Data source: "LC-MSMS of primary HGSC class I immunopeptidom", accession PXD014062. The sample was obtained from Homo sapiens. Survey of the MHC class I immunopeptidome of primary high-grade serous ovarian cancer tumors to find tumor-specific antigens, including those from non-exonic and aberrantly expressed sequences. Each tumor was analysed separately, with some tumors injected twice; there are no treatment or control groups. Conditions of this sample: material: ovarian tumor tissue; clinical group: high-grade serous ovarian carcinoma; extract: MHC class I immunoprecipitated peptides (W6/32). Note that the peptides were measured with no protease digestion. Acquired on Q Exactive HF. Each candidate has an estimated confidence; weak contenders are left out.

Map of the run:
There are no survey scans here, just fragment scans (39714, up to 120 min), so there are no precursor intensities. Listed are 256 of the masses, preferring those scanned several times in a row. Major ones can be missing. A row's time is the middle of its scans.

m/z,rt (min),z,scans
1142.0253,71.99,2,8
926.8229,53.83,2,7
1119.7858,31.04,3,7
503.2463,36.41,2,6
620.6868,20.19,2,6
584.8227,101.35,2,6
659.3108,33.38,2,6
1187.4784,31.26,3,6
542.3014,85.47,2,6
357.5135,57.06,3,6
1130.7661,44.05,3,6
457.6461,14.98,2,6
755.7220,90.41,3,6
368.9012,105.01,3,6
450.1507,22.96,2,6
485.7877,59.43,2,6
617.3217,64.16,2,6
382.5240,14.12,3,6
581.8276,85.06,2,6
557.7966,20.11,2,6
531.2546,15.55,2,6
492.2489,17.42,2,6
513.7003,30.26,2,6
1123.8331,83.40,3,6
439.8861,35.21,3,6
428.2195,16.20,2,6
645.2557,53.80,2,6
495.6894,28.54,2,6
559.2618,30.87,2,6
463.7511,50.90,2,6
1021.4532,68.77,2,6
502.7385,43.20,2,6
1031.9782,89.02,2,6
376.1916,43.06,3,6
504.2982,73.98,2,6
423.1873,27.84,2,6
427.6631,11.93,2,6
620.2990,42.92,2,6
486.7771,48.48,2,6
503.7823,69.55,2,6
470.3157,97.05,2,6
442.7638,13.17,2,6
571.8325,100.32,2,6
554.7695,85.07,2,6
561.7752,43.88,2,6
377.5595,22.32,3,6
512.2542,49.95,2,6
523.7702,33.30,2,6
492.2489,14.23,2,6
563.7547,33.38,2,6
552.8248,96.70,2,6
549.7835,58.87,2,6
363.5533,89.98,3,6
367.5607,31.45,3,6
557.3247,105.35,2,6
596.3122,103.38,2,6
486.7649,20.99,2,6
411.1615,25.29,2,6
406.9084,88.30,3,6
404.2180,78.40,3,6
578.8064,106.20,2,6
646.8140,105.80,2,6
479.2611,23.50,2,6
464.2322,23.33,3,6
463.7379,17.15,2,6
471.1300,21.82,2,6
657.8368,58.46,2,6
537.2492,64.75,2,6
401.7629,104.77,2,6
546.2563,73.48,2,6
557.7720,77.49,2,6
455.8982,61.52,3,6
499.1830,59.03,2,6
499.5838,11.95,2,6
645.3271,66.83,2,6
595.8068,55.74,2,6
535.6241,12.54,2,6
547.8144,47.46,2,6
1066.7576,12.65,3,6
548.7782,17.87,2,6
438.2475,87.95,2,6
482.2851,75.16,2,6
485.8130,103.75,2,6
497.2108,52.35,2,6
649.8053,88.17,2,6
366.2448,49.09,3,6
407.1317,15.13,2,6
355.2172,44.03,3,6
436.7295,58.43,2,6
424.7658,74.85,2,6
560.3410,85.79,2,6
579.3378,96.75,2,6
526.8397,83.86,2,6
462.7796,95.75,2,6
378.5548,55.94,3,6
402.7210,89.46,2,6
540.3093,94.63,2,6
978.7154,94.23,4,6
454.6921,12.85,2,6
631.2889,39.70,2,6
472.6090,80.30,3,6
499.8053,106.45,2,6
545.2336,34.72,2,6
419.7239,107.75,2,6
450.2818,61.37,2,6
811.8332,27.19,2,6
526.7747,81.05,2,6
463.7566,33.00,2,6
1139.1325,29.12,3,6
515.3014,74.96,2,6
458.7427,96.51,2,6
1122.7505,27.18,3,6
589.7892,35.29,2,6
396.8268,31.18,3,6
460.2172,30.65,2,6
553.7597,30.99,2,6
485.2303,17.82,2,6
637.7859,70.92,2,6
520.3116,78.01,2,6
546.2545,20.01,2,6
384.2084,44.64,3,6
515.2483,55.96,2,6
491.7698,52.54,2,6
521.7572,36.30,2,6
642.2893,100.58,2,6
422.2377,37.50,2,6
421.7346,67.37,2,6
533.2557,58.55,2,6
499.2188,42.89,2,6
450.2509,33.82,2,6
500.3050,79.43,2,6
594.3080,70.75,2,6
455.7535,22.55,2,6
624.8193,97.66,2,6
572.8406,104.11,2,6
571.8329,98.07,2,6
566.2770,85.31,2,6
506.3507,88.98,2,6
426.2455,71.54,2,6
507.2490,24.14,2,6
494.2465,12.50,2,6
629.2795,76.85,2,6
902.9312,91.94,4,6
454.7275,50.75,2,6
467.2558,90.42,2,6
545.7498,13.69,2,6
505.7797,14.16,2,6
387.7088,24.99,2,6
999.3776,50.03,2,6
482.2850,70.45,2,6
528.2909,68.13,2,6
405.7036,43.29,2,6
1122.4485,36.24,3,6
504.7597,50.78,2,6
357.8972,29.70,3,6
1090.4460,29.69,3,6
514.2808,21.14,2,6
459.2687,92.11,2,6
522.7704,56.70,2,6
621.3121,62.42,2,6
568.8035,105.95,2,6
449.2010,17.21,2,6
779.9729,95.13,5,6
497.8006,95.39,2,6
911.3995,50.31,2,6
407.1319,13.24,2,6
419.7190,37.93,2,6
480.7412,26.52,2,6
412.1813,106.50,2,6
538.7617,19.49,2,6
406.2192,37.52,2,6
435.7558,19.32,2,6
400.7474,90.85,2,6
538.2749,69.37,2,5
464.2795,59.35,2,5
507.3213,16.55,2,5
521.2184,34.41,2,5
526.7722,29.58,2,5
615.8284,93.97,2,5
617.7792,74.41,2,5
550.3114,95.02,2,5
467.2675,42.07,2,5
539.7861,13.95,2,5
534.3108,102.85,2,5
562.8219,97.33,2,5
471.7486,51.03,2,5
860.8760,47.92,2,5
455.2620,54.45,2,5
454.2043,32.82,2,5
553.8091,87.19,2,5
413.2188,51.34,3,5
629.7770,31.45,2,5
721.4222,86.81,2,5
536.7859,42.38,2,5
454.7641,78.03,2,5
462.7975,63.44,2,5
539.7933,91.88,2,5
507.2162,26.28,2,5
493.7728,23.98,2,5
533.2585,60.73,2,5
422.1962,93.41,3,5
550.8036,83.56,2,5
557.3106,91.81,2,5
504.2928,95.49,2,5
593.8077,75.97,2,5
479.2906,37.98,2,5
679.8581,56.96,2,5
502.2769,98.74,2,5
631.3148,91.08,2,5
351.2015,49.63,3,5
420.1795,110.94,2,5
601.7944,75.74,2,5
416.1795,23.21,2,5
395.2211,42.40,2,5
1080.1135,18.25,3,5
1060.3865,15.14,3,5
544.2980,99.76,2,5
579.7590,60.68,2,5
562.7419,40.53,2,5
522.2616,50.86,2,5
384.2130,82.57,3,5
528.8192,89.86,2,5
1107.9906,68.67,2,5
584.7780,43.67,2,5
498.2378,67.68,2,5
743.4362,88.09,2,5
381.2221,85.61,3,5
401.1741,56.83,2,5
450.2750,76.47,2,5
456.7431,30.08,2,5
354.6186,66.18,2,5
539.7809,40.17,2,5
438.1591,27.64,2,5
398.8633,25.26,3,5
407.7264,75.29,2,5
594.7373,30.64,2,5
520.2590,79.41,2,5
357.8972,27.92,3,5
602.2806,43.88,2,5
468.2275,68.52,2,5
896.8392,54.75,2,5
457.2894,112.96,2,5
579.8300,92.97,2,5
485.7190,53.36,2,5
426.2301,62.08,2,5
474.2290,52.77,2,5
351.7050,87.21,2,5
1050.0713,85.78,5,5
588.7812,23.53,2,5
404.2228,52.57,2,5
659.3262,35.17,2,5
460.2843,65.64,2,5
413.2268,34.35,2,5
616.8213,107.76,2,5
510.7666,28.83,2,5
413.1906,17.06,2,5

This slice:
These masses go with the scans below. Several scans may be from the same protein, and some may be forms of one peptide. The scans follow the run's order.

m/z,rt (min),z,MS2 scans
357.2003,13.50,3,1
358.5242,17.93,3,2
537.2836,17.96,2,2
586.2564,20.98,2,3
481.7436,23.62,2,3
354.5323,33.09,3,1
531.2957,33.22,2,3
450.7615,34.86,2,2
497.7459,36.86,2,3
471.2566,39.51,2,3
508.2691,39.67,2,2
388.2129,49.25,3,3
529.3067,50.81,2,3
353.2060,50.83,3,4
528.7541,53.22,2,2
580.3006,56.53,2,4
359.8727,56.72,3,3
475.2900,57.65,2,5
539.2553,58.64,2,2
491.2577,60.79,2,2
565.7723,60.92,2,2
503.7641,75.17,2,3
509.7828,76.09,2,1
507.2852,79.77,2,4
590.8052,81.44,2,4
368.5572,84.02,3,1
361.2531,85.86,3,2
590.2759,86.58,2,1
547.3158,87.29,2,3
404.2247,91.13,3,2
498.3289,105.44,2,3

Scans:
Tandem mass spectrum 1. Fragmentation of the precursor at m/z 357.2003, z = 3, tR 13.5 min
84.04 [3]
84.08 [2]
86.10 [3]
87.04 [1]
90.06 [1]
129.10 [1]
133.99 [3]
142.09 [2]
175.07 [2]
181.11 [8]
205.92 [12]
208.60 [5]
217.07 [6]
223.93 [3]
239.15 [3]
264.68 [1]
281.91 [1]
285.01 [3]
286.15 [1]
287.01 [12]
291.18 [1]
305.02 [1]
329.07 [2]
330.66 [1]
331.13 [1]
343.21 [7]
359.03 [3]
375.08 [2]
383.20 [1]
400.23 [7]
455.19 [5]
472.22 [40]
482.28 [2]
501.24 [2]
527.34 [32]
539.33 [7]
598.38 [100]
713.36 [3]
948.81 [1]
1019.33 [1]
Assignments: [(90.06, "y1+ +A"), (343.21, "y3+ +PR"), (598.38, "y5+ +VR"), (286.15, "b2+ +RE"), (472.22, "b4+ +AD"), (482.28, "y4-NH3+"), (291.18, "y5-NH3++"), (455.19, "b4-NH3+"), (84.04, "imm. E-H2O")]
Putative IDs:
1) READVRPRA - 0.99

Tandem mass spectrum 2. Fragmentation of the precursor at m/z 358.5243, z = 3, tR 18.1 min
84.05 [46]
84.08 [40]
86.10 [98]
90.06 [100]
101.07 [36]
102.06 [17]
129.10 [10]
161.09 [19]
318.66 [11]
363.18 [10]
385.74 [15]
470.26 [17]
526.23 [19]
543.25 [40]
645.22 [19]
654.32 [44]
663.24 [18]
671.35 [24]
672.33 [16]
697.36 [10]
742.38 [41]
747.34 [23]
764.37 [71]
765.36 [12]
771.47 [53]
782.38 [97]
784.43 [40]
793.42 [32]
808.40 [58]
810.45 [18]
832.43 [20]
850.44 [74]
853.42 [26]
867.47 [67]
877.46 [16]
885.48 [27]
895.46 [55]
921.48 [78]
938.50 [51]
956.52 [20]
Assignments: [(90.06, "y1+ +A"), (161.09, "y2+ +A"), (672.33, "b5+"), (526.23, "b4-H2O+"), (654.32, "b5-H2O+"), (782.38, "b6-H2O+"), (895.46, "b7-H2O+"), (102.06, "a1+"), (84.05, "imm. E-H2O"), (84.08, "imm. K-NH3"), (86.10, "imm. L/I"), (101.07, "imm. Q")]
Putative IDs:
1) EEREKQLAA - 0.90

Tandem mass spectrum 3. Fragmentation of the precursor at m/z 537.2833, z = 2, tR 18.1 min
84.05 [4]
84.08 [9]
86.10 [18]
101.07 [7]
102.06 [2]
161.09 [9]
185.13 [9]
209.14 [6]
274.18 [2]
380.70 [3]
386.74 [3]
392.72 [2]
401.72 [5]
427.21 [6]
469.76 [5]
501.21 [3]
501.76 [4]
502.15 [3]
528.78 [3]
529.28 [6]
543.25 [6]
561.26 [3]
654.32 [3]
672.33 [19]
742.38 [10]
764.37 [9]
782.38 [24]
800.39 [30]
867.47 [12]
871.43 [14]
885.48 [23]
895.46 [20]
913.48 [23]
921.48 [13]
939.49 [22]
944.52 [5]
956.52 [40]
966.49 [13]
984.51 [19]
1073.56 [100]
Assignments: [(161.09, "y2+ +AA"), (274.18, "y3+ +L"), (944.52, "y8+"), (672.33, "b5+"), (800.39, "b6+ +Q"), (913.48, "b7+ +L"), (984.51, "b8+ +A"), (654.32, "b5-H2O+"), (782.38, "b6-H2O+"), (895.46, "b7-H2O+"), (966.49, "b8-H2O+"), (102.06, "a1+"), (885.48, "a7+"), (956.52, "a8+"), (528.78, "precursor-NH3++"), (1073.56, "precursor+"), (84.05, "imm. E-H2O"), (84.08, "imm. K-NH3"), (86.10, "imm. L/I"), (101.07, "imm. Q")]
Putative IDs:
1) EEREKQLAA - 0.99

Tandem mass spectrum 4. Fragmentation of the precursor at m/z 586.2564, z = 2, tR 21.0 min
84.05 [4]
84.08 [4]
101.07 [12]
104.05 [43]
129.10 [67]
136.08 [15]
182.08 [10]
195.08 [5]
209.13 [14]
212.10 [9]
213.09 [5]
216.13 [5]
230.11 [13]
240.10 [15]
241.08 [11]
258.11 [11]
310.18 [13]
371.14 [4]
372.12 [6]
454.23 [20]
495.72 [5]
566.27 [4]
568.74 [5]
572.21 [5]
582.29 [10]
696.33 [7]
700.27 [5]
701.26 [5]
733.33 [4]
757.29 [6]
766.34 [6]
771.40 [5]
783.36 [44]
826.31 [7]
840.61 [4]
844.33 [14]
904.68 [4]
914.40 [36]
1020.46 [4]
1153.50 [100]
Assignments: [(182.08, "y1+ +Y"), (310.18, "y2+ +K"), (454.23, "y4+ +GS"), (582.29, "y5+ +Q"), (696.33, "y6+ +N"), (783.36, "y7+ +S"), (914.40, "y8+ +M"), (258.11, "b2+ +QE"), (495.72, "b9++"), (766.34, "y7-NH3+"), (240.10, "b2-H2O+"), (241.08, "b2-NH3+"), (371.14, "b3-H2O+"), (372.12, "b3-NH3+"), (572.21, "b5-H2O+"), (700.27, "b6-H2O+"), (701.26, "b6-NH3+"), (757.29, "b7-H2O+"), (844.33, "b8-H2O+"), (101.07, "a1+"), (230.11, "a2+"), (216.13, "internal SK"), (84.05, "imm. E-H2O"), (84.08, "imm. K-NH3"), (104.05, "imm. M"), (136.08, "imm. Y")]
Putative IDs:
1) QEMSNQGSKY - 0.99

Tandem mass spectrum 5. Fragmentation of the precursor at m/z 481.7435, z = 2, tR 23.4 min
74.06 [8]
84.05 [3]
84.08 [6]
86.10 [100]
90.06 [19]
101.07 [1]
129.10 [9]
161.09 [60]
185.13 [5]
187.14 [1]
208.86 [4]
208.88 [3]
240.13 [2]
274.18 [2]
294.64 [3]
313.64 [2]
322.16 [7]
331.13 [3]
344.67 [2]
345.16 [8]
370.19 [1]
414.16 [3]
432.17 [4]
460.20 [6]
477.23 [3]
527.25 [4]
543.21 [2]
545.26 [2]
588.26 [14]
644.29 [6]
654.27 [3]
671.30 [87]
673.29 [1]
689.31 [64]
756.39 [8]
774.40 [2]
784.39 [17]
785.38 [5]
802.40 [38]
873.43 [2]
Assignments: [(90.06, "y1+ +A"), (161.09, "y2+ +A"), (274.18, "y3+ +L"), (460.20, "b4+"), (588.26, "b5+ +Q"), (294.64, "b5++"), (689.31, "b6+ +T"), (345.16, "b6++"), (802.40, "b7+ +L"), (873.43, "b8+ +A"), (240.13, "b2-H2O+"), (671.30, "b6-H2O+"), (784.39, "b7-H2O+"), (774.40, "a7+"), (185.13, "internal LA"), (331.13, "internal SDQ"), (432.17, "internal SDQT"), (74.06, "imm. T"), (84.05, "imm. E-H2O"), (84.08, "imm. K-NH3"), (86.10, "imm. L/I"), (101.07, "imm. Q")]
Putative IDs:
1) KESDQTLAA - 0.99

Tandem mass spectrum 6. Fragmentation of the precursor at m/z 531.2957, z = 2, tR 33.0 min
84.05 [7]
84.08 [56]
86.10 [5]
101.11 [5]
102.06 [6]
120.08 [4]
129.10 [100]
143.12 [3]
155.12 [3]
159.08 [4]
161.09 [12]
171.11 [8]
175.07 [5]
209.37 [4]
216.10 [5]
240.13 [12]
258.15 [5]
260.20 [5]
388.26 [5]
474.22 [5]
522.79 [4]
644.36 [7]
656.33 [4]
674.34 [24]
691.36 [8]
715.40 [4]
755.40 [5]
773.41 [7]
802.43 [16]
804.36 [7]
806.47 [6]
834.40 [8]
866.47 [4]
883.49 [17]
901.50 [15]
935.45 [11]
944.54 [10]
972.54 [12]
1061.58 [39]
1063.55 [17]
Assignments: [(161.09, "y2+ +AA"), (388.26, "y4+ +KV"), (258.15, "b2+ +KE"), (474.22, "b4+ +TD"), (674.34, "b6+ +SL"), (802.43, "b7+ +K"), (901.50, "b8+ +V"), (972.54, "b9+ +A"), (240.13, "b2-H2O+"), (656.33, "b6-H2O+"), (883.49, "b8-H2O+"), (101.11, "a1+"), (944.54, "a9+"), (522.79, "precursor-NH3++"), (1061.58, "precursor+"), (84.05, "imm. E-H2O"), (84.08, "imm. K-NH3"), (86.10, "imm. L/I"), (102.06, "imm. E")]
Putative IDs:
1) KETDSLKVAA - 0.99

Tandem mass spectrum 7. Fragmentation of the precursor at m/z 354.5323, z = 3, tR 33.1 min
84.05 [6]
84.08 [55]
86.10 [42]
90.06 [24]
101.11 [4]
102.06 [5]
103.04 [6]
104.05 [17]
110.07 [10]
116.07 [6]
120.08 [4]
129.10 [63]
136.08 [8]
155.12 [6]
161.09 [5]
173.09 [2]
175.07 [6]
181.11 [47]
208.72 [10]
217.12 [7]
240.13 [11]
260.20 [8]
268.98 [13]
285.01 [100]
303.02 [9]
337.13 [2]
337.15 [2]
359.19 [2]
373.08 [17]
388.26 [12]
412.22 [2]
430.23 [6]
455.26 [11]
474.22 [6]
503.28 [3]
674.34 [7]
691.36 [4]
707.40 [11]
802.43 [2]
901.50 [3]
Same neutral mass as scan 6, at another charge and at about the same time. The peaks in common include scan 6's b4+, b6+, b7+, b8+, y2+ and y4+.
Assignments: [(90.06, "y1+ +A"), (161.09, "y2+ +A"), (388.26, "y4+ +KV"), (359.19, "b3+ +KET"), (474.22, "b4+ +D"), (674.34, "b6+ +SL"), (802.43, "b7+ +K"), (901.50, "b8+ +V"), (240.13, "b2-H2O+"), (101.11, "a1+"), (84.05, "imm. E-H2O"), (84.08, "imm. K-NH3"), (86.10, "imm. L/I"), (102.06, "imm. E")]
Putative IDs:
1) KETDSLKVAA - 0.99

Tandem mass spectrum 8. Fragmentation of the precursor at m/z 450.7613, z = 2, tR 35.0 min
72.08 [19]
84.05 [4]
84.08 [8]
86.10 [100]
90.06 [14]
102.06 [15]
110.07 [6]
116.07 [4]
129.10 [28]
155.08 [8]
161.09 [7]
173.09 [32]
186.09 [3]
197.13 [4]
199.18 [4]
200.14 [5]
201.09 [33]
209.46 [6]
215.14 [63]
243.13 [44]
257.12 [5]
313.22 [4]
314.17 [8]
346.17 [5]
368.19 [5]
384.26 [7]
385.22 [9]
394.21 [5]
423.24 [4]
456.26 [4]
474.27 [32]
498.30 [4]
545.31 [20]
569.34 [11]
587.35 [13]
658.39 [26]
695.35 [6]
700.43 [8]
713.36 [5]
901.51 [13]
Assignments: [(90.06, "y1+ +A"), (161.09, "y2+ +A"), (346.17, "y4+ +QG"), (474.27, "y5+ +K"), (587.35, "y6+ +L"), (700.43, "y7+ +L"), (201.09, "b2+ +AE"), (314.17, "b3+ +L"), (173.09, "a2+"), (186.09, "internal QG"), (215.14, "internal EL-CO"), (243.13, "internal EL"), (257.12, "internal QGA"), (385.22, "internal KQGA"), (84.05, "imm. E-H2O"), (84.08, "imm. K-NH3"), (86.10, "imm. L/I"), (102.06, "imm. E")]
Putative IDs:
1) AELLKQGAA - 0.80
2) LEIAKANAA - 0.10
More than one peptide fits the precursor and some of the fragments.

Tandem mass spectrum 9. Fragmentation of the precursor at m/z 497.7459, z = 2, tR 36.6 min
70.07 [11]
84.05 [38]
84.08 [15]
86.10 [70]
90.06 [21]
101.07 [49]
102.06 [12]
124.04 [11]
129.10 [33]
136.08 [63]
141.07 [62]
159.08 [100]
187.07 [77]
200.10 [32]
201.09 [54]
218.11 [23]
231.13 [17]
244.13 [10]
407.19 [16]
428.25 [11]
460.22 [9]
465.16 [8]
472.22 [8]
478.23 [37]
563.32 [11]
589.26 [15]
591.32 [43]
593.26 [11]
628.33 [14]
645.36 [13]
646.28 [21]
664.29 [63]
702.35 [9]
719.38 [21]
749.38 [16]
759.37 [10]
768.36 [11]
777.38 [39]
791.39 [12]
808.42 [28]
Assignments: [(90.06, "y1+ +A"), (218.11, "y2+ +Q"), (645.36, "y6+"), (808.42, "y7+ +Y"), (187.07, "b2+ +GE"), (465.16, "b4+ +YD"), (593.26, "b5+ +K"), (664.29, "b6+ +A"), (777.38, "b7+ +I"), (200.10, "y2-H2O+"), (201.09, "y2-NH3+"), (628.33, "y6-NH3+"), (791.39, "y7-NH3+"), (646.28, "b6-H2O+"), (759.37, "b7-H2O+"), (159.08, "a2+"), (749.38, "a7+"), (244.13, "internal DK"), (407.19, "internal YDK"), (428.25, "internal DKAI"), (478.23, "internal YDKA"), (84.05, "imm. E-H2O"), (84.08, "imm. K-NH3"), (86.10, "imm. L/I"), (101.07, "imm. Q"), (102.06, "imm. E"), (136.08, "imm. Y")]
Putative IDs:
1) GEYDKAIQA - 0.99

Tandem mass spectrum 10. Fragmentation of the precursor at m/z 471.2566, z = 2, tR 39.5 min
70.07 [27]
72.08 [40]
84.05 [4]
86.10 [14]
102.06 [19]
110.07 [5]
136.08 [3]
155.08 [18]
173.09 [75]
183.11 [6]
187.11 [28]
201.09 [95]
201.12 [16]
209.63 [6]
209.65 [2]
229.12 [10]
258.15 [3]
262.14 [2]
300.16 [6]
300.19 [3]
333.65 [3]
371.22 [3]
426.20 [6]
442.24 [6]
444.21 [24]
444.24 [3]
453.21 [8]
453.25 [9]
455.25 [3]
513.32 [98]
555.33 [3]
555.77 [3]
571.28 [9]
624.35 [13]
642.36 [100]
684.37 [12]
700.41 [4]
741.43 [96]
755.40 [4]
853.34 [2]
Assignments: [(187.11, "y2+ +PA"), (300.19, "y3+ +L"), (513.32, "y5+ +GR"), (642.36, "y6+ +E"), (741.43, "y7+ +V"), (371.22, "y7++"), (201.09, "b2+ +AE"), (300.16, "b3+ +V"), (755.40, "b7+"), (624.35, "y6-H2O+"), (173.09, "a2+"), (201.12, "internal EV-CO"), (229.12, "internal EV"), (442.24, "internal VEGR"), (70.07, "imm. P"), (72.08, "imm. V"), (84.05, "imm. E-H2O"), (86.10, "imm. L/I"), (102.06, "imm. E")]
Putative IDs:
1) AEVEGRLPA - 0.99

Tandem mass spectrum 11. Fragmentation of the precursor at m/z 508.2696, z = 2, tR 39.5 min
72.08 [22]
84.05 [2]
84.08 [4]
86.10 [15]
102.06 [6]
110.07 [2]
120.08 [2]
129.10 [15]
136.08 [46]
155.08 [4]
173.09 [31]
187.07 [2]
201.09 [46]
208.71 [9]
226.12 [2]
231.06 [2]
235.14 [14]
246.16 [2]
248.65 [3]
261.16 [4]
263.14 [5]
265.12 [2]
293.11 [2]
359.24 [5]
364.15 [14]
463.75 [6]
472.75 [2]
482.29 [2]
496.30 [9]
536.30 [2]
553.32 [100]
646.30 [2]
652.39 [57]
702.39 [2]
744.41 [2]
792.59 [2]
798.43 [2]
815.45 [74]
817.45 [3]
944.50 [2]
Assignments: [(246.16, "y2+ +RA"), (359.24, "y3+ +L"), (496.30, "y4+ +H"), (248.65, "y4++"), (553.32, "y5+ +G"), (652.39, "y6+ +V"), (815.45, "y7+ +Y"), (944.50, "y8+ +E"), (472.75, "y8++"), (201.09, "b2+ +AE"), (364.15, "b3+ +Y"), (463.75, "b8++"), (536.30, "y5-NH3+"), (798.43, "y7-NH3+"), (173.09, "a2+"), (235.14, "internal YV-CO"), (263.14, "internal YV"), (265.12, "internal EY-CO"), (293.11, "internal EY"), (72.08, "imm. V"), (84.05, "imm. E-H2O"), (86.10, "imm. L/I"), (102.06, "imm. E"), (110.07, "imm. H"), (136.08, "imm. Y")]
Putative IDs:
1) AEYVGHLRA - 0.99

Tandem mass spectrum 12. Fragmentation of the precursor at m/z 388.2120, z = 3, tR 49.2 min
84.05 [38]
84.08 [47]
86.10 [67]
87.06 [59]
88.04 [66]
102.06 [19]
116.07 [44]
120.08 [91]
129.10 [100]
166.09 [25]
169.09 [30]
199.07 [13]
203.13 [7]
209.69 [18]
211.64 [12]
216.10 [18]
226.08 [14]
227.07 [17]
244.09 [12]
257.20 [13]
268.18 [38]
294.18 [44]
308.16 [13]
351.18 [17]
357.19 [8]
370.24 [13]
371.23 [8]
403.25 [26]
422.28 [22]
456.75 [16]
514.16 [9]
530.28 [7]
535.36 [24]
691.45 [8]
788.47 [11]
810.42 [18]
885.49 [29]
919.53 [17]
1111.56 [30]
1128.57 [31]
Assignments: [(166.09, "y1+ +F"), (294.18, "y2+ +K"), (422.28, "y3+ +K"), (211.64, "y3++"), (535.36, "y4+ +L"), (268.18, "y4++"), (691.45, "y6+ +GV"), (403.25, "y7++ +N"), (919.53, "y8+ +N"), (244.09, "b2+ +NE"), (203.13, "y3-NH3++"), (788.47, "y7-NH3+"), (226.08, "b2-H2O+"), (227.07, "b2-NH3+"), (87.06, "a1+"), (216.10, "a2+"), (257.20, "internal KK"), (84.05, "imm. E-H2O"), (84.08, "imm. K-NH3"), (86.10, "imm. L/I"), (102.06, "imm. E"), (120.08, "imm. F")]
Putative IDs:
1) NENNGVLKKF - 0.99

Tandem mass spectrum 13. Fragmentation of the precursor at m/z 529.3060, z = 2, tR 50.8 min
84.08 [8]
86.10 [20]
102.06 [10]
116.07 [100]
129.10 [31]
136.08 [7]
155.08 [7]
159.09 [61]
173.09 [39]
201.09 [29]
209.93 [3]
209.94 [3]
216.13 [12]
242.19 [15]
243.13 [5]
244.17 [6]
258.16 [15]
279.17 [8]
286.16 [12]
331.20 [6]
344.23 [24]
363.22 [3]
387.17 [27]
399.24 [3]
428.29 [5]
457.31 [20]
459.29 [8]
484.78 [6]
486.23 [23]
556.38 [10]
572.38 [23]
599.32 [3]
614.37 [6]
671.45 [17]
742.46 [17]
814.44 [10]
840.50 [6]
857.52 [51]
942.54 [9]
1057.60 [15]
Assignments: [(116.07, "y1+ +P"), (244.17, "y2+ +K"), (331.20, "y3+ +S"), (459.29, "y4+ +K"), (572.38, "y5+ +I"), (671.45, "y6+ +V"), (857.52, "y7+ +W"), (201.09, "b2+ +AE"), (387.17, "b3+ +W"), (486.23, "b4+ +V"), (599.32, "b5+ +I"), (814.44, "b7+ +KS"), (942.54, "b8+ +K"), (840.50, "y7-NH3+"), (484.78, "y8-H2O++"), (173.09, "a2+"), (1057.60, "precursor+"), (216.13, "internal KS"), (242.19, "internal IK"), (258.16, "internal WV-CO"), (286.16, "internal WV"), (344.23, "internal KSK"), (399.24, "internal WVI"), (428.29, "internal VIKS"), (457.31, "internal IKSK"), (84.08, "imm. K-NH3"), (86.10, "imm. L/I"), (102.06, "imm. E"), (159.09, "imm. W")]
Putative IDs:
1) AEWVIKSKP - 0.99

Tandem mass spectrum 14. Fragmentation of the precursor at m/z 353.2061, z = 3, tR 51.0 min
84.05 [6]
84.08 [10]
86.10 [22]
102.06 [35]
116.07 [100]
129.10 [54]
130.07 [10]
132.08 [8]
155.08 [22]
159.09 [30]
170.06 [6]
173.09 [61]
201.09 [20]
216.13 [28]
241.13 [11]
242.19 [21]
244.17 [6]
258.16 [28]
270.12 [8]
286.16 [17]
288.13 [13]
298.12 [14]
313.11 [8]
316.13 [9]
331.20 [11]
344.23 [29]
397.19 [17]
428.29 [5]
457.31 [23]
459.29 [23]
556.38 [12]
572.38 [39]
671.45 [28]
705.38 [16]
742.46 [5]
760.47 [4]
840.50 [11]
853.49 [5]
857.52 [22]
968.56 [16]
Same neutral mass as scan 13, in a different charge state and at about the same time. The peaks in common include that scan's b2+, y1+, y2+, y3+, y4+, y5+, y6+ and y7+.
Assignments: [(116.07, "y1+ +P"), (244.17, "y2+ +K"), (331.20, "y3+ +S"), (459.29, "y4+ +K"), (572.38, "y5+ +I"), (671.45, "y6+ +V"), (857.52, "y7+ +W"), (201.09, "b2+ +AE"), (840.50, "y7-NH3+"), (968.56, "y8-H2O+"), (173.09, "a2+"), (216.13, "internal KS"), (242.19, "internal IK"), (258.16, "internal WV-CO"), (286.16, "internal WV"), (288.13, "internal EW-CO"), (298.12, "internal EW-H2O"), (316.13, "internal EW"), (344.23, "internal KSK"), (428.29, "internal VIKS"), (457.31, "internal IKSK"), (84.05, "imm. E-H2O"), (84.08, "imm. K-NH3"), (86.10, "imm. L/I"), (102.06, "imm. E"), (159.09, "imm. W")]
Putative IDs:
1) AEWVIKSKP - 0.99

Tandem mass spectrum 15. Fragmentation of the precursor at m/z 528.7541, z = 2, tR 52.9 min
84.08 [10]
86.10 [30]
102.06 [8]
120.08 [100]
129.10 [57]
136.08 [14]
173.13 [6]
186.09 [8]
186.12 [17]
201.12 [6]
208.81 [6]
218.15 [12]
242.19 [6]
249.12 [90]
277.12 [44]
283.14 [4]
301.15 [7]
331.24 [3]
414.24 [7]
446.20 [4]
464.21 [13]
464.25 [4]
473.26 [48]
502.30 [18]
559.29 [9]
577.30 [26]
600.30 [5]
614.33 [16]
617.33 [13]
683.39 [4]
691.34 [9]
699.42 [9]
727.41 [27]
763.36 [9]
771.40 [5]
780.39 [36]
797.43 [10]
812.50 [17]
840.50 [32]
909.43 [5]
Assignments: [(502.30, "y5+"), (617.33, "y6+ +D"), (780.39, "y7+ +Y"), (909.43, "y8+ +E"), (277.12, "b2+ +FE"), (600.30, "y6-NH3+"), (763.36, "y7-NH3+"), (249.12, "a2+"), (186.12, "internal GK"), (242.19, "internal KI"), (301.15, "internal DGK"), (414.24, "internal DGKI"), (464.21, "internal YDGK"), (84.08, "imm. K-NH3"), (86.10, "imm. L/I"), (102.06, "imm. E"), (120.08, "imm. F"), (136.08, "imm. Y")]
Putative IDs:
1) FEYDGKINA - 0.99

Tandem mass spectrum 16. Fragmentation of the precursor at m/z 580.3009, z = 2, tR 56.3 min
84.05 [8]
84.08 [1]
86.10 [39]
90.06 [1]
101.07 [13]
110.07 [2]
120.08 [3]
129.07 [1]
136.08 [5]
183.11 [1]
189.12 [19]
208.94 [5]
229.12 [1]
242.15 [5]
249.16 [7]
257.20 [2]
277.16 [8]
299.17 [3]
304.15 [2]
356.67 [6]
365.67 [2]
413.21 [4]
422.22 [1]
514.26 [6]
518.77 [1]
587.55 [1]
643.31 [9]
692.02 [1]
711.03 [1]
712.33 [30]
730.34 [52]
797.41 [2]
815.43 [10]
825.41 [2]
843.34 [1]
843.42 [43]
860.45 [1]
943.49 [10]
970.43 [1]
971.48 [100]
Assignments: [(90.06, "y1+ +A"), (189.12, "y2+ +V"), (514.26, "b4+"), (643.31, "b5+ +E"), (730.34, "b6+ +S"), (365.67, "b6++"), (843.42, "b7+ +L"), (422.22, "b7++"), (971.48, "b8+ +Q"), (299.17, "y3-H2O+"), (712.33, "b6-H2O+"), (356.67, "b6-H2O++"), (825.41, "b7-H2O+"), (413.21, "b7-H2O++"), (815.43, "a7+"), (943.49, "a8+"), (229.12, "internal LD"), (242.15, "internal LQ"), (84.05, "imm. E-H2O"), (86.10, "imm. L/I"), (101.07, "imm. Q")]
Putative IDs:
1) RELDESLQVA - 0.99

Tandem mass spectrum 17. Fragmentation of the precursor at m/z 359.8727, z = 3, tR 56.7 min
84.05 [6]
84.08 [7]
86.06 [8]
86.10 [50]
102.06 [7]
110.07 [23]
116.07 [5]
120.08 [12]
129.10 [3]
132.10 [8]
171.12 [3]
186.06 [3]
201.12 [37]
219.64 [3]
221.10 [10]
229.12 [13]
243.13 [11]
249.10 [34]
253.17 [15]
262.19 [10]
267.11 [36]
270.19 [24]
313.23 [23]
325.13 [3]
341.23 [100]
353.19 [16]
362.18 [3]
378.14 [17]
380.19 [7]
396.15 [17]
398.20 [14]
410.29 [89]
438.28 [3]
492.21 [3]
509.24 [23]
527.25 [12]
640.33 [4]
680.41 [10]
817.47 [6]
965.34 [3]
Assignments: [(132.10, "y1+ +L"), (398.20, "y3+ +HE"), (527.25, "y4+ +E"), (640.33, "y5+ +L"), (270.19, "b2+ +LR"), (341.23, "b3+ +A"), (171.12, "b3++"), (438.28, "b4+ +P"), (219.64, "b4++"), (680.41, "b6+ +LE"), (817.47, "b7+ +H"), (243.13, "y2-H2O+"), (380.19, "y3-H2O+"), (509.24, "y4-H2O+"), (253.17, "b2-NH3+"), (313.23, "a3+"), (410.29, "a4+"), (249.10, "internal EH-H2O"), (267.11, "internal EH"), (378.14, "internal EHE-H2O"), (396.15, "internal EHE"), (84.05, "imm. E-H2O"), (86.10, "imm. L/I"), (102.06, "imm. E"), (110.07, "imm. H")]
Putative IDs:
1) LRAPLEHEL - 0.99

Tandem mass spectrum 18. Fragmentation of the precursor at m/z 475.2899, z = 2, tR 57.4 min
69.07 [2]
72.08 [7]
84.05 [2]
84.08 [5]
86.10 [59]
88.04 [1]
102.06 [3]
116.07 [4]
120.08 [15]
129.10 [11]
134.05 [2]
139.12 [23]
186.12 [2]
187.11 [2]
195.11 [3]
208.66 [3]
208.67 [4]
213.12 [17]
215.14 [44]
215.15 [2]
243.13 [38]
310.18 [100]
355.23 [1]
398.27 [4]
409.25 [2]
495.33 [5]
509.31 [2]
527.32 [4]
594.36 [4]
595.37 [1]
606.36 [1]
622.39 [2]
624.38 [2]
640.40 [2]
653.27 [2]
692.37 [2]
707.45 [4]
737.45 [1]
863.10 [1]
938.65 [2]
Assignments: [(116.07, "y1+ +P"), (213.12, "y2+ +P"), (310.18, "y3+ +P"), (409.25, "y4+ +V"), (594.36, "y6+ +GK"), (707.45, "y7+ +I"), (243.13, "b2+ +IE"), (640.40, "b6+"), (737.45, "b7+ +P"), (195.11, "y2-H2O+"), (622.39, "b6-H2O+"), (215.14, "a2+"), (186.12, "internal GK"), (398.27, "internal IGKV"), (72.08, "imm. V"), (84.05, "imm. E-H2O"), (84.08, "imm. K-NH3"), (86.10, "imm. L/I"), (102.06, "imm. E")]
Putative IDs:
1) IEIGKVPPP - 0.99

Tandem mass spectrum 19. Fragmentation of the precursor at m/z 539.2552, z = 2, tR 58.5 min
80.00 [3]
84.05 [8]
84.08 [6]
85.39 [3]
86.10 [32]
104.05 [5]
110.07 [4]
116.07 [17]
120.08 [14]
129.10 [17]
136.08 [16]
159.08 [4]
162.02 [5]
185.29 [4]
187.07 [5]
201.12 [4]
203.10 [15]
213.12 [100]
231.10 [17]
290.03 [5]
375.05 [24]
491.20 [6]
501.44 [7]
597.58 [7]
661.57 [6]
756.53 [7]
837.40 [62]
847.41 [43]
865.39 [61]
Assignments: [(116.07, "y1+ +P"), (213.12, "y2+ +P"), (847.41, "y7+"), (231.10, "b2+ +TE"), (865.39, "b7+"), (203.10, "a2+"), (837.40, "a7+"), (84.05, "imm. E-H2O"), (104.05, "imm. M"), (120.08, "imm. F")]
Putative IDs:
1) TEMERFAPP - 0.90

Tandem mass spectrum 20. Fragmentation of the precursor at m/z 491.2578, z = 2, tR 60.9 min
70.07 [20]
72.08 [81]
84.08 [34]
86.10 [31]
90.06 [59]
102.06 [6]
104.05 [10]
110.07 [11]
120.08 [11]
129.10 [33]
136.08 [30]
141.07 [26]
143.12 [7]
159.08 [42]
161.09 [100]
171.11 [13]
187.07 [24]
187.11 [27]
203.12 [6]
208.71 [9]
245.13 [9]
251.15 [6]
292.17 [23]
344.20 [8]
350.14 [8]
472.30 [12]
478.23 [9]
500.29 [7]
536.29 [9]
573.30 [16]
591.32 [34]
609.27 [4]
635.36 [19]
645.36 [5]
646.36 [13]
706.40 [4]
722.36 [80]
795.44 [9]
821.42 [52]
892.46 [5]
Assignments: [(90.06, "y1+ +A"), (161.09, "y2+ +A"), (795.44, "y7+"), (187.07, "b2+ +GE"), (350.14, "b3+ +Y"), (478.23, "b4+ +K"), (591.32, "b5+ +I"), (722.36, "b6+ +M"), (821.42, "b7+ +V"), (892.46, "b8+ +A"), (573.30, "b5-H2O+"), (159.08, "a2+"), (143.12, "internal VA-CO"), (171.11, "internal VA"), (245.13, "internal IM"), (292.17, "internal YK"), (344.20, "internal IMV"), (472.30, "internal KIMV"), (536.29, "internal YKIM"), (72.08, "imm. V"), (84.08, "imm. K-NH3"), (86.10, "imm. L/I"), (102.06, "imm. E"), (104.05, "imm. M"), (136.08, "imm. Y")]
Putative IDs:
1) GEYKIMVAA - 0.99

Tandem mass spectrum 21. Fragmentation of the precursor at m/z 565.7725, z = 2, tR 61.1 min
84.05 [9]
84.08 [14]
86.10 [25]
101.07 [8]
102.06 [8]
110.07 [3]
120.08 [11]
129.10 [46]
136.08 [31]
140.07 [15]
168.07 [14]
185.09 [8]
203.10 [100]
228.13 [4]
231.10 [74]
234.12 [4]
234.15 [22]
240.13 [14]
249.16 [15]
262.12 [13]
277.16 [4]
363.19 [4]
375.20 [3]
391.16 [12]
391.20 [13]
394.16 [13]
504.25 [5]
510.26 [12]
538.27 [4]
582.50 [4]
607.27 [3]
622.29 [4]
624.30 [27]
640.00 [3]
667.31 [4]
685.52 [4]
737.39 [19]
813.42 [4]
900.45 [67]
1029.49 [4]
Assignments: [(234.15, "y2+ +KS"), (363.19, "y3+ +E"), (510.26, "y4+ +F"), (624.30, "y5+ +N"), (737.39, "y6+ +L"), (900.45, "y7+ +Y"), (1029.49, "y8+ +E"), (231.10, "b2+ +TE"), (394.16, "b3+ +Y"), (607.27, "y5-NH3+"), (504.25, "b8-H2O++"), (203.10, "a2+"), (228.13, "internal LN"), (234.12, "internal NF-CO"), (249.16, "internal YL-CO"), (262.12, "internal NF"), (277.16, "internal YL"), (375.20, "internal LNF"), (391.16, "internal NFE"), (391.20, "internal YLN"), (538.27, "internal YLNF"), (84.05, "imm. E-H2O"), (84.08, "imm. K-NH3"), (86.10, "imm. L/I"), (102.06, "imm. E"), (120.08, "imm. F"), (136.08, "imm. Y")]
Putative IDs:
1) TEYLNFEKS - 0.99

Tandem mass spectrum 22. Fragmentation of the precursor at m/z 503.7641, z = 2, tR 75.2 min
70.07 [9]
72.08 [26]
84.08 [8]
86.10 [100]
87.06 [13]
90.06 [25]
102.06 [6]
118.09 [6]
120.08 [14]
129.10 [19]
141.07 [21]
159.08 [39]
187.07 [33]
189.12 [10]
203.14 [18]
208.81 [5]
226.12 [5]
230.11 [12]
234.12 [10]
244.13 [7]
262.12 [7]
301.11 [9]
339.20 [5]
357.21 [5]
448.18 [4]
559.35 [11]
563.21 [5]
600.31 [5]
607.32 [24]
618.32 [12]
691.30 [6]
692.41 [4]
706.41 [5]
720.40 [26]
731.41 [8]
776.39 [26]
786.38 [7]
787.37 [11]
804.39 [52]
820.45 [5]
Assignments: [(90.06, "y1+ +A"), (203.14, "y2+ +L"), (559.35, "y5+ +DKL"), (706.41, "y6+ +F"), (820.45, "y7+ +N"), (187.07, "b2+ +GE"), (301.11, "b3+ +N"), (448.18, "b4+ +F"), (563.21, "b5+ +D"), (691.30, "b6+ +K"), (804.39, "b7+ +L"), (786.38, "b7-H2O+"), (787.37, "b7-NH3+"), (159.08, "a2+"), (776.39, "a7+"), (234.12, "internal NF-CO"), (244.13, "internal DK"), (262.12, "internal NF"), (357.21, "internal DKL"), (84.08, "imm. K-NH3"), (86.10, "imm. L/I"), (87.06, "imm. N"), (102.06, "imm. E"), (120.08, "imm. F")]
Putative IDs:
1) GENFDKLLA - 0.99

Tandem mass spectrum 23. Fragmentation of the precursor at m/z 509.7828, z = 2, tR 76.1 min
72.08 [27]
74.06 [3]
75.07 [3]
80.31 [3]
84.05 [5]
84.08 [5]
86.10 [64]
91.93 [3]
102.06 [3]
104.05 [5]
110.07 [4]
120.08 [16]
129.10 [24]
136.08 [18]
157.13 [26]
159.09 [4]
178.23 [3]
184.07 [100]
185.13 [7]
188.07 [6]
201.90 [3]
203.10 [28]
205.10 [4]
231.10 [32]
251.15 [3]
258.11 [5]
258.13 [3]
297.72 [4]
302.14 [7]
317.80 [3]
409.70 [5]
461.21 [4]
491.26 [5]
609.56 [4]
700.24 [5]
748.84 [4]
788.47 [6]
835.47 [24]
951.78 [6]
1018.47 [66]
Assignments: [(205.10, "y1+ +W"), (491.26, "y4+ +KAS"), (788.47, "y7+ +AIL"), (231.10, "b2+ +TE"), (302.14, "b3+ +A"), (74.06, "a1+"), (203.10, "a2+"), (84.05, "imm. E-H2O"), (84.08, "imm. K-NH3"), (86.10, "imm. L/I"), (102.06, "imm. E"), (159.09, "imm. W")]
Putative IDs:
1) TEAILKASW - 0.98

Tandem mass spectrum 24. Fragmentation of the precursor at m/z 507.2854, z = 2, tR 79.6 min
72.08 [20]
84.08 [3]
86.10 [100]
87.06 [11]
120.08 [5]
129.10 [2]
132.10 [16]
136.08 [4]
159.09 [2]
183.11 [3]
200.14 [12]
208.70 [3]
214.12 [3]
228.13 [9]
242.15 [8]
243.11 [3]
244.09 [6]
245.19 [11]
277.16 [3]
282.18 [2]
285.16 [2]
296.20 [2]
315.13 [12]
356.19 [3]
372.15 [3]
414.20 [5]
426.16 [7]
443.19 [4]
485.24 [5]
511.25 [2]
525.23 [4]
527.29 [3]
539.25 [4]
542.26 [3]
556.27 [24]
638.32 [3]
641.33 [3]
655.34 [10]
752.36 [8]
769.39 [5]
Assignments: [(132.10, "y1+ +L"), (245.19, "y2+ +L"), (242.15, "b2+ +IQ"), (356.19, "b3+ +N"), (485.24, "b4+ +E"), (556.27, "b5+ +A"), (655.34, "b6+ +V"), (769.39, "b7+ +N"), (539.25, "b5-NH3+"), (638.32, "b6-NH3+"), (752.36, "b7-NH3+"), (200.14, "internal NL-CO"), (214.12, "internal VN"), (228.13, "internal NL"), (243.11, "internal QN"), (244.09, "internal NE"), (285.16, "internal AVN"), (315.13, "internal NEA"), (372.15, "internal QNE"), (414.20, "internal NEAV"), (443.19, "internal QNEA"), (72.08, "imm. V"), (86.10, "imm. L/I"), (87.06, "imm. N")]
Putative IDs:
1) IQNEAVNLL - 0.99

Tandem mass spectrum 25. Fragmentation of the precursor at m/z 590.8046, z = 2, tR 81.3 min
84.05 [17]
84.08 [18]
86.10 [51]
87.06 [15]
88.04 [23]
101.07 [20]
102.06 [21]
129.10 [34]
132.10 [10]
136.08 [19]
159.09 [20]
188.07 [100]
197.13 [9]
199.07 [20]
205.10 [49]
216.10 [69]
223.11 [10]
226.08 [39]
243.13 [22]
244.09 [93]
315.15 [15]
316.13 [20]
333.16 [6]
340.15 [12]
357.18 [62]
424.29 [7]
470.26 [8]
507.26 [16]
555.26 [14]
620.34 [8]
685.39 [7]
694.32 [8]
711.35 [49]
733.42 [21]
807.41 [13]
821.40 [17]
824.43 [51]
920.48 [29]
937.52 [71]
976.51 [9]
Assignments: [(205.10, "y1+ +W"), (333.16, "y2+ +Q"), (711.35, "y5+ +KSY"), (824.43, "y6+ +L"), (937.52, "y7+ +L"), (244.09, "b2+ +NE"), (357.18, "b3+ +L"), (470.26, "b4+ +L"), (685.39, "b6+ +KS"), (976.51, "b8+ +YQ"), (315.15, "y2-H2O+"), (316.13, "y2-NH3+"), (694.32, "y5-NH3+"), (807.41, "y6-NH3+"), (920.48, "y7-NH3+"), (226.08, "b2-H2O+"), (340.15, "b3-NH3+"), (87.06, "a1+"), (216.10, "a2+"), (243.13, "internal EL"), (507.26, "internal KSYQ"), (84.05, "imm. E-H2O"), (84.08, "imm. K-NH3"), (86.10, "imm. L/I"), (101.07, "imm. Q"), (102.06, "imm. E"), (136.08, "imm. Y"), (159.09, "imm. W")]
Putative IDs:
1) NELLKSYQW - 0.99

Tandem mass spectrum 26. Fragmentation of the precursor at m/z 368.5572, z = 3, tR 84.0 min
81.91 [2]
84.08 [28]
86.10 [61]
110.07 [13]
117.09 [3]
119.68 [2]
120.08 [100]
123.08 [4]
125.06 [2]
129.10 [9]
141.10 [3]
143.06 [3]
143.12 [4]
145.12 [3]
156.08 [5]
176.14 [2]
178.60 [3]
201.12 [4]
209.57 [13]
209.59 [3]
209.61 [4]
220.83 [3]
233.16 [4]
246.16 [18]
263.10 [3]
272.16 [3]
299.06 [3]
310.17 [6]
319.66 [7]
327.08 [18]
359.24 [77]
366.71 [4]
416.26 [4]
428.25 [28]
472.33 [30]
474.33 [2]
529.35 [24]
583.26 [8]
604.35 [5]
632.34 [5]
Assignments: [(359.24, "y3+ +ARL"), (472.33, "y4+ +L"), (529.35, "y5+ +G"), (428.25, "b4+"), (632.34, "b6+ +FG"), (604.35, "a6+"), (263.10, "internal DF"), (84.08, "imm. K-NH3"), (86.10, "imm. L/I"), (120.08, "imm. F")]
Putative IDs:
1) KIADFGLARL - 0.30
2) KLADFGLARL - 0.30
3) KIADFGLARI - 0.15
4) KLADFGLARI - 0.15
I/L variants: identical fragment masses.

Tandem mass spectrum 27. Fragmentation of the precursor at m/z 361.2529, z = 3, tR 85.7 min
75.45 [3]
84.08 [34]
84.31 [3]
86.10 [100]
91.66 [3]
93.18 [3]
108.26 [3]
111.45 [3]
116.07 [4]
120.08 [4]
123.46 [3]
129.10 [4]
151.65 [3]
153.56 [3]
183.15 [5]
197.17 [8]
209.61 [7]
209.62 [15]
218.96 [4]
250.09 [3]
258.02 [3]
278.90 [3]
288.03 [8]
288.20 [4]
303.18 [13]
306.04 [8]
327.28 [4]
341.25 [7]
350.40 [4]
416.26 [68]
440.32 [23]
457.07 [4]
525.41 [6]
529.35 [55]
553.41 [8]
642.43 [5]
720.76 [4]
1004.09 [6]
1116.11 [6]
Assignments: [(288.20, "y2+ +RL"), (416.26, "y3+ +Q"), (529.35, "y4+ +L"), (642.43, "y5+ +L"), (341.25, "b3+ +KIV"), (440.32, "b4+ +V"), (553.41, "b5+ +L"), (525.41, "a5+"), (84.08, "imm. K-NH3"), (86.10, "imm. L/I")]
Putative IDs:
1) KIVVLLQRL - 0.99

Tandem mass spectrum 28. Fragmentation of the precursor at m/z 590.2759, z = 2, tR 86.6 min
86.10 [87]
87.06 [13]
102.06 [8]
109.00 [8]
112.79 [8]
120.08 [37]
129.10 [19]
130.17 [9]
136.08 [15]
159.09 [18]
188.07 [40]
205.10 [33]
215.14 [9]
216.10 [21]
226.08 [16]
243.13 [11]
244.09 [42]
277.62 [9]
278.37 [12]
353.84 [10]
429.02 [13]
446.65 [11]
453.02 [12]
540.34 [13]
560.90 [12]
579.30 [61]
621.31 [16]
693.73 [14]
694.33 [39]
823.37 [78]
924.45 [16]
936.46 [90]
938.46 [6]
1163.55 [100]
Assignments: [(579.30, "y4+"), (694.33, "y5+ +D"), (823.37, "y6+ +E"), (936.46, "y7+ +I"), (244.09, "b2+ +NE"), (226.08, "b2-H2O+"), (87.06, "a1+"), (216.10, "a2+"), (215.14, "internal EI-CO"), (243.13, "internal EI"), (86.10, "imm. L/I"), (102.06, "imm. E"), (120.08, "imm. F"), (159.09, "imm. W")]
Putative IDs:
1) NEIEDARWF - 0.99

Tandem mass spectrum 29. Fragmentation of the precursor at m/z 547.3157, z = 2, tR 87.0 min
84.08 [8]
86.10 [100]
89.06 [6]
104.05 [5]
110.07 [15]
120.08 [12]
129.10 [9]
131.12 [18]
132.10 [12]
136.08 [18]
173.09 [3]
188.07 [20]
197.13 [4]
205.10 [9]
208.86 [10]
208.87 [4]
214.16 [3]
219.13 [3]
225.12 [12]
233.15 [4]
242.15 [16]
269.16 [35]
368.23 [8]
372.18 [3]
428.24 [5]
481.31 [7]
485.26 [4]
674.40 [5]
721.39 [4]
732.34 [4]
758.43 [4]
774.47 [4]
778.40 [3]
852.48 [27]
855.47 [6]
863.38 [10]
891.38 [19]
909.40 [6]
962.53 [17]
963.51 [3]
Assignments: [(132.10, "y1+ +I"), (269.16, "y2+ +H"), (368.23, "y3+ +V"), (481.31, "y4+ +L"), (852.48, "y7+ +EEI"), (242.15, "b2+ +IQ"), (962.53, "b8+"), (963.51, "y8-NH3+"), (225.12, "b2-NH3+"), (214.16, "a2+"), (372.18, "internal EEI"), (485.26, "internal EEIL"), (86.10, "imm. L/I"), (110.07, "imm. H")]
Putative IDs:
1) IQEEILVHI - 0.99

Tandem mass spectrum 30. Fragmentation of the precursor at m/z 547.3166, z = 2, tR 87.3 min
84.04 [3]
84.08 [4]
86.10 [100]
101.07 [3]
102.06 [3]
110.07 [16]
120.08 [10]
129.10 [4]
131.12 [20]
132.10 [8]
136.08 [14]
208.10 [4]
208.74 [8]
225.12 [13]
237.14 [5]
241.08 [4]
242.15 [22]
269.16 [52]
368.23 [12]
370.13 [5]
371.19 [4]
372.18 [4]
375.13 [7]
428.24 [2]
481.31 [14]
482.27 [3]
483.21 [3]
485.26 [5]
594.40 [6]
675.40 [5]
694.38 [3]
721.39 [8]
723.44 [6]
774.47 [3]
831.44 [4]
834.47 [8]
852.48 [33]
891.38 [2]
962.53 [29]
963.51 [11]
Same precursor as scan 29 and at about the same time. Recurring here: scan 29's b2+, b8+, y1+, y2+, y3+, y4+ and y7+.
Assignments: [(132.10, "y1+ +I"), (269.16, "y2+ +H"), (368.23, "y3+ +V"), (481.31, "y4+ +L"), (594.40, "y5+ +I"), (723.44, "y6+ +E"), (852.48, "y7+ +E"), (242.15, "b2+ +IQ"), (371.19, "b3+ +E"), (962.53, "b8+"), (834.47, "y7-H2O+"), (963.51, "y8-NH3+"), (225.12, "b2-NH3+"), (483.21, "b4-NH3+"), (237.14, "internal VH"), (372.18, "internal EEI"), (485.26, "internal EEIL"), (84.04, "imm. E-H2O"), (86.10, "imm. L/I"), (101.07, "imm. Q"), (102.06, "imm. E"), (110.07, "imm. H")]
Putative IDs:
1) IQEEILVHI - 0.99

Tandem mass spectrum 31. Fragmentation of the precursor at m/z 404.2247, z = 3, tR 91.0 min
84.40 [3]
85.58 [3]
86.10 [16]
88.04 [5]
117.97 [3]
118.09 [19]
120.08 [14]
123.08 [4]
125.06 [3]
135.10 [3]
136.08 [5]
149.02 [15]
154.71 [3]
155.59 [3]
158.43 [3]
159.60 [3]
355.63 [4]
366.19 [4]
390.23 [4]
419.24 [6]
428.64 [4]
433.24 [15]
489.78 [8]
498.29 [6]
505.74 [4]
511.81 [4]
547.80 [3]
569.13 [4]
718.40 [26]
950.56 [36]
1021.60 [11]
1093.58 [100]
Assignments: [(118.09, "y1+ +V"), (718.40, "b5+"), (433.24, "b6++ +F"), (489.78, "b7++ +L"), (1093.58, "b8+ +D"), (86.10, "imm. L/I"), (88.04, "imm. D"), (120.08, "imm. F"), (136.08, "imm. Y")]
Putative IDs:
1) REYLRFLDV - 0.95

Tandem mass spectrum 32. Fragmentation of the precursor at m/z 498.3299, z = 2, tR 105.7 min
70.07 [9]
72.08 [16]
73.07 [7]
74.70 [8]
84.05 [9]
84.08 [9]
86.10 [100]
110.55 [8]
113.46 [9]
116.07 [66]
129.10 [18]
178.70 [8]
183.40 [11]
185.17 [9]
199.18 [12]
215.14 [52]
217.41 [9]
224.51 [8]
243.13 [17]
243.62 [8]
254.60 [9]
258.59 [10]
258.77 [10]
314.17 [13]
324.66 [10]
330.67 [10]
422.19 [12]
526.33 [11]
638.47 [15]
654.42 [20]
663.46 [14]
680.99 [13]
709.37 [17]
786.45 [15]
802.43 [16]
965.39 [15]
Assignments: [(116.07, "y1+ +P"), (243.13, "b2+ +LE"), (314.17, "b3+ +A"), (526.33, "b5+ +VL"), (654.42, "b6+ +K"), (215.14, "a2+"), (70.07, "imm. P"), (72.08, "imm. V"), (84.05, "imm. E-H2O"), (84.08, "imm. K-NH3"), (86.10, "imm. L/I")]
Putative IDs:
1) LEAVLKLLP - 0.95

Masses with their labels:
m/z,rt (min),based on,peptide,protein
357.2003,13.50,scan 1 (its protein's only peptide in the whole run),READVRPRA,MAPK15 (rests on one peptide)
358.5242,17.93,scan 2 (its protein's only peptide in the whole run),EEREKQLAA,MAP7 (rests on one peptide)
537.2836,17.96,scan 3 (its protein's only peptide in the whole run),EEREKQLAA,MAP7 (rests on one peptide)
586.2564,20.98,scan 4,QEMSNQGSKY,CLU
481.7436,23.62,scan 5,KESDQTLAA,SON
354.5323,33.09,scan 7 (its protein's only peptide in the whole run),KETDSLKVAA,BAZ2A (rests on one peptide)
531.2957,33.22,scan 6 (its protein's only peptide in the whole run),KETDSLKVAA,BAZ2A (rests on one peptide)
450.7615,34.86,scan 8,AELLKQGAA (uncertain),-
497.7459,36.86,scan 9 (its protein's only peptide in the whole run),GEYDKAIQA,SKIC3 (rests on one peptide)
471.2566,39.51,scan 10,AEVEGRLPA,FNBP1
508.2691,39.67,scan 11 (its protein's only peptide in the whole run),AEYVGHLRA,HDAC6 (rests on one peptide)
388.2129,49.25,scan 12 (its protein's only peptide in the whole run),NENNGVLKKF,DCAF8 (rests on one peptide)
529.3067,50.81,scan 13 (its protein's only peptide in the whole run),AEWVIKSKP,ARHGAP18 (rests on one peptide)
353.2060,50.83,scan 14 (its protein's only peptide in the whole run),AEWVIKSKP,ARHGAP18 (rests on one peptide)
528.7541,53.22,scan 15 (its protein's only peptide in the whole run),FEYDGKINA,NLN (rests on one peptide)
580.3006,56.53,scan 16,RELDESLQVA,CLU
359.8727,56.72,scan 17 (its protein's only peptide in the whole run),LRAPLEHEL,CLIC3 (rests on one peptide)
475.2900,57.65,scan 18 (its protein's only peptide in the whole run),IEIGKVPPP,PPP1R13B (rests on one peptide)
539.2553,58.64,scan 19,TEMERFAPP,NBAS
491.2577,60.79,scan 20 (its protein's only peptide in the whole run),GEYKIMVAA,TMEM147 (rests on one peptide)
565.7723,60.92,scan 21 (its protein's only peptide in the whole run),TEYLNFEKS,ESRP1 (rests on one peptide)
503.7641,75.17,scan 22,GENFDKLLA,LAP3
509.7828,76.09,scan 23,TEAILKASW,NBAS
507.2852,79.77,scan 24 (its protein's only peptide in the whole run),IQNEAVNLL,PAWR (rests on one peptide)
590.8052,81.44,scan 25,NELLKSYQW,CLU
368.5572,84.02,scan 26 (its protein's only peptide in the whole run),KIADFGLARL (I or L uncertain),YES1 (or a close relative) (rests on one peptide)
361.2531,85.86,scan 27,KIVVLLQRL,PSME1
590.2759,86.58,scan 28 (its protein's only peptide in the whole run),NEIEDARWF,NUDT12 (rests on one peptide)
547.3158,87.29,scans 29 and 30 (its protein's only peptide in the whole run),IQEEILVHI,EDC4 (rests on one peptide)
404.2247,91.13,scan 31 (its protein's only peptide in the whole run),REYLRFLDV,COQ4 (rests on one peptide)
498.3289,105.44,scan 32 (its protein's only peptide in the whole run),LEAVLKLLP,FUOM (rests on one peptide)

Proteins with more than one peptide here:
- Scans 4, 16 and 25: 3 peptides of Clusterin (CLU, P10909). These scans cover residues 32-41, 325-334 and 342-350 of its 449 residues.
- Scans 19 and 23: 2 peptides of NBAS subunit of NRZ tethering complex (NBAS, A2RRP1). These scans cover residues 497-505 and 2132-2140 of its 2371 residues.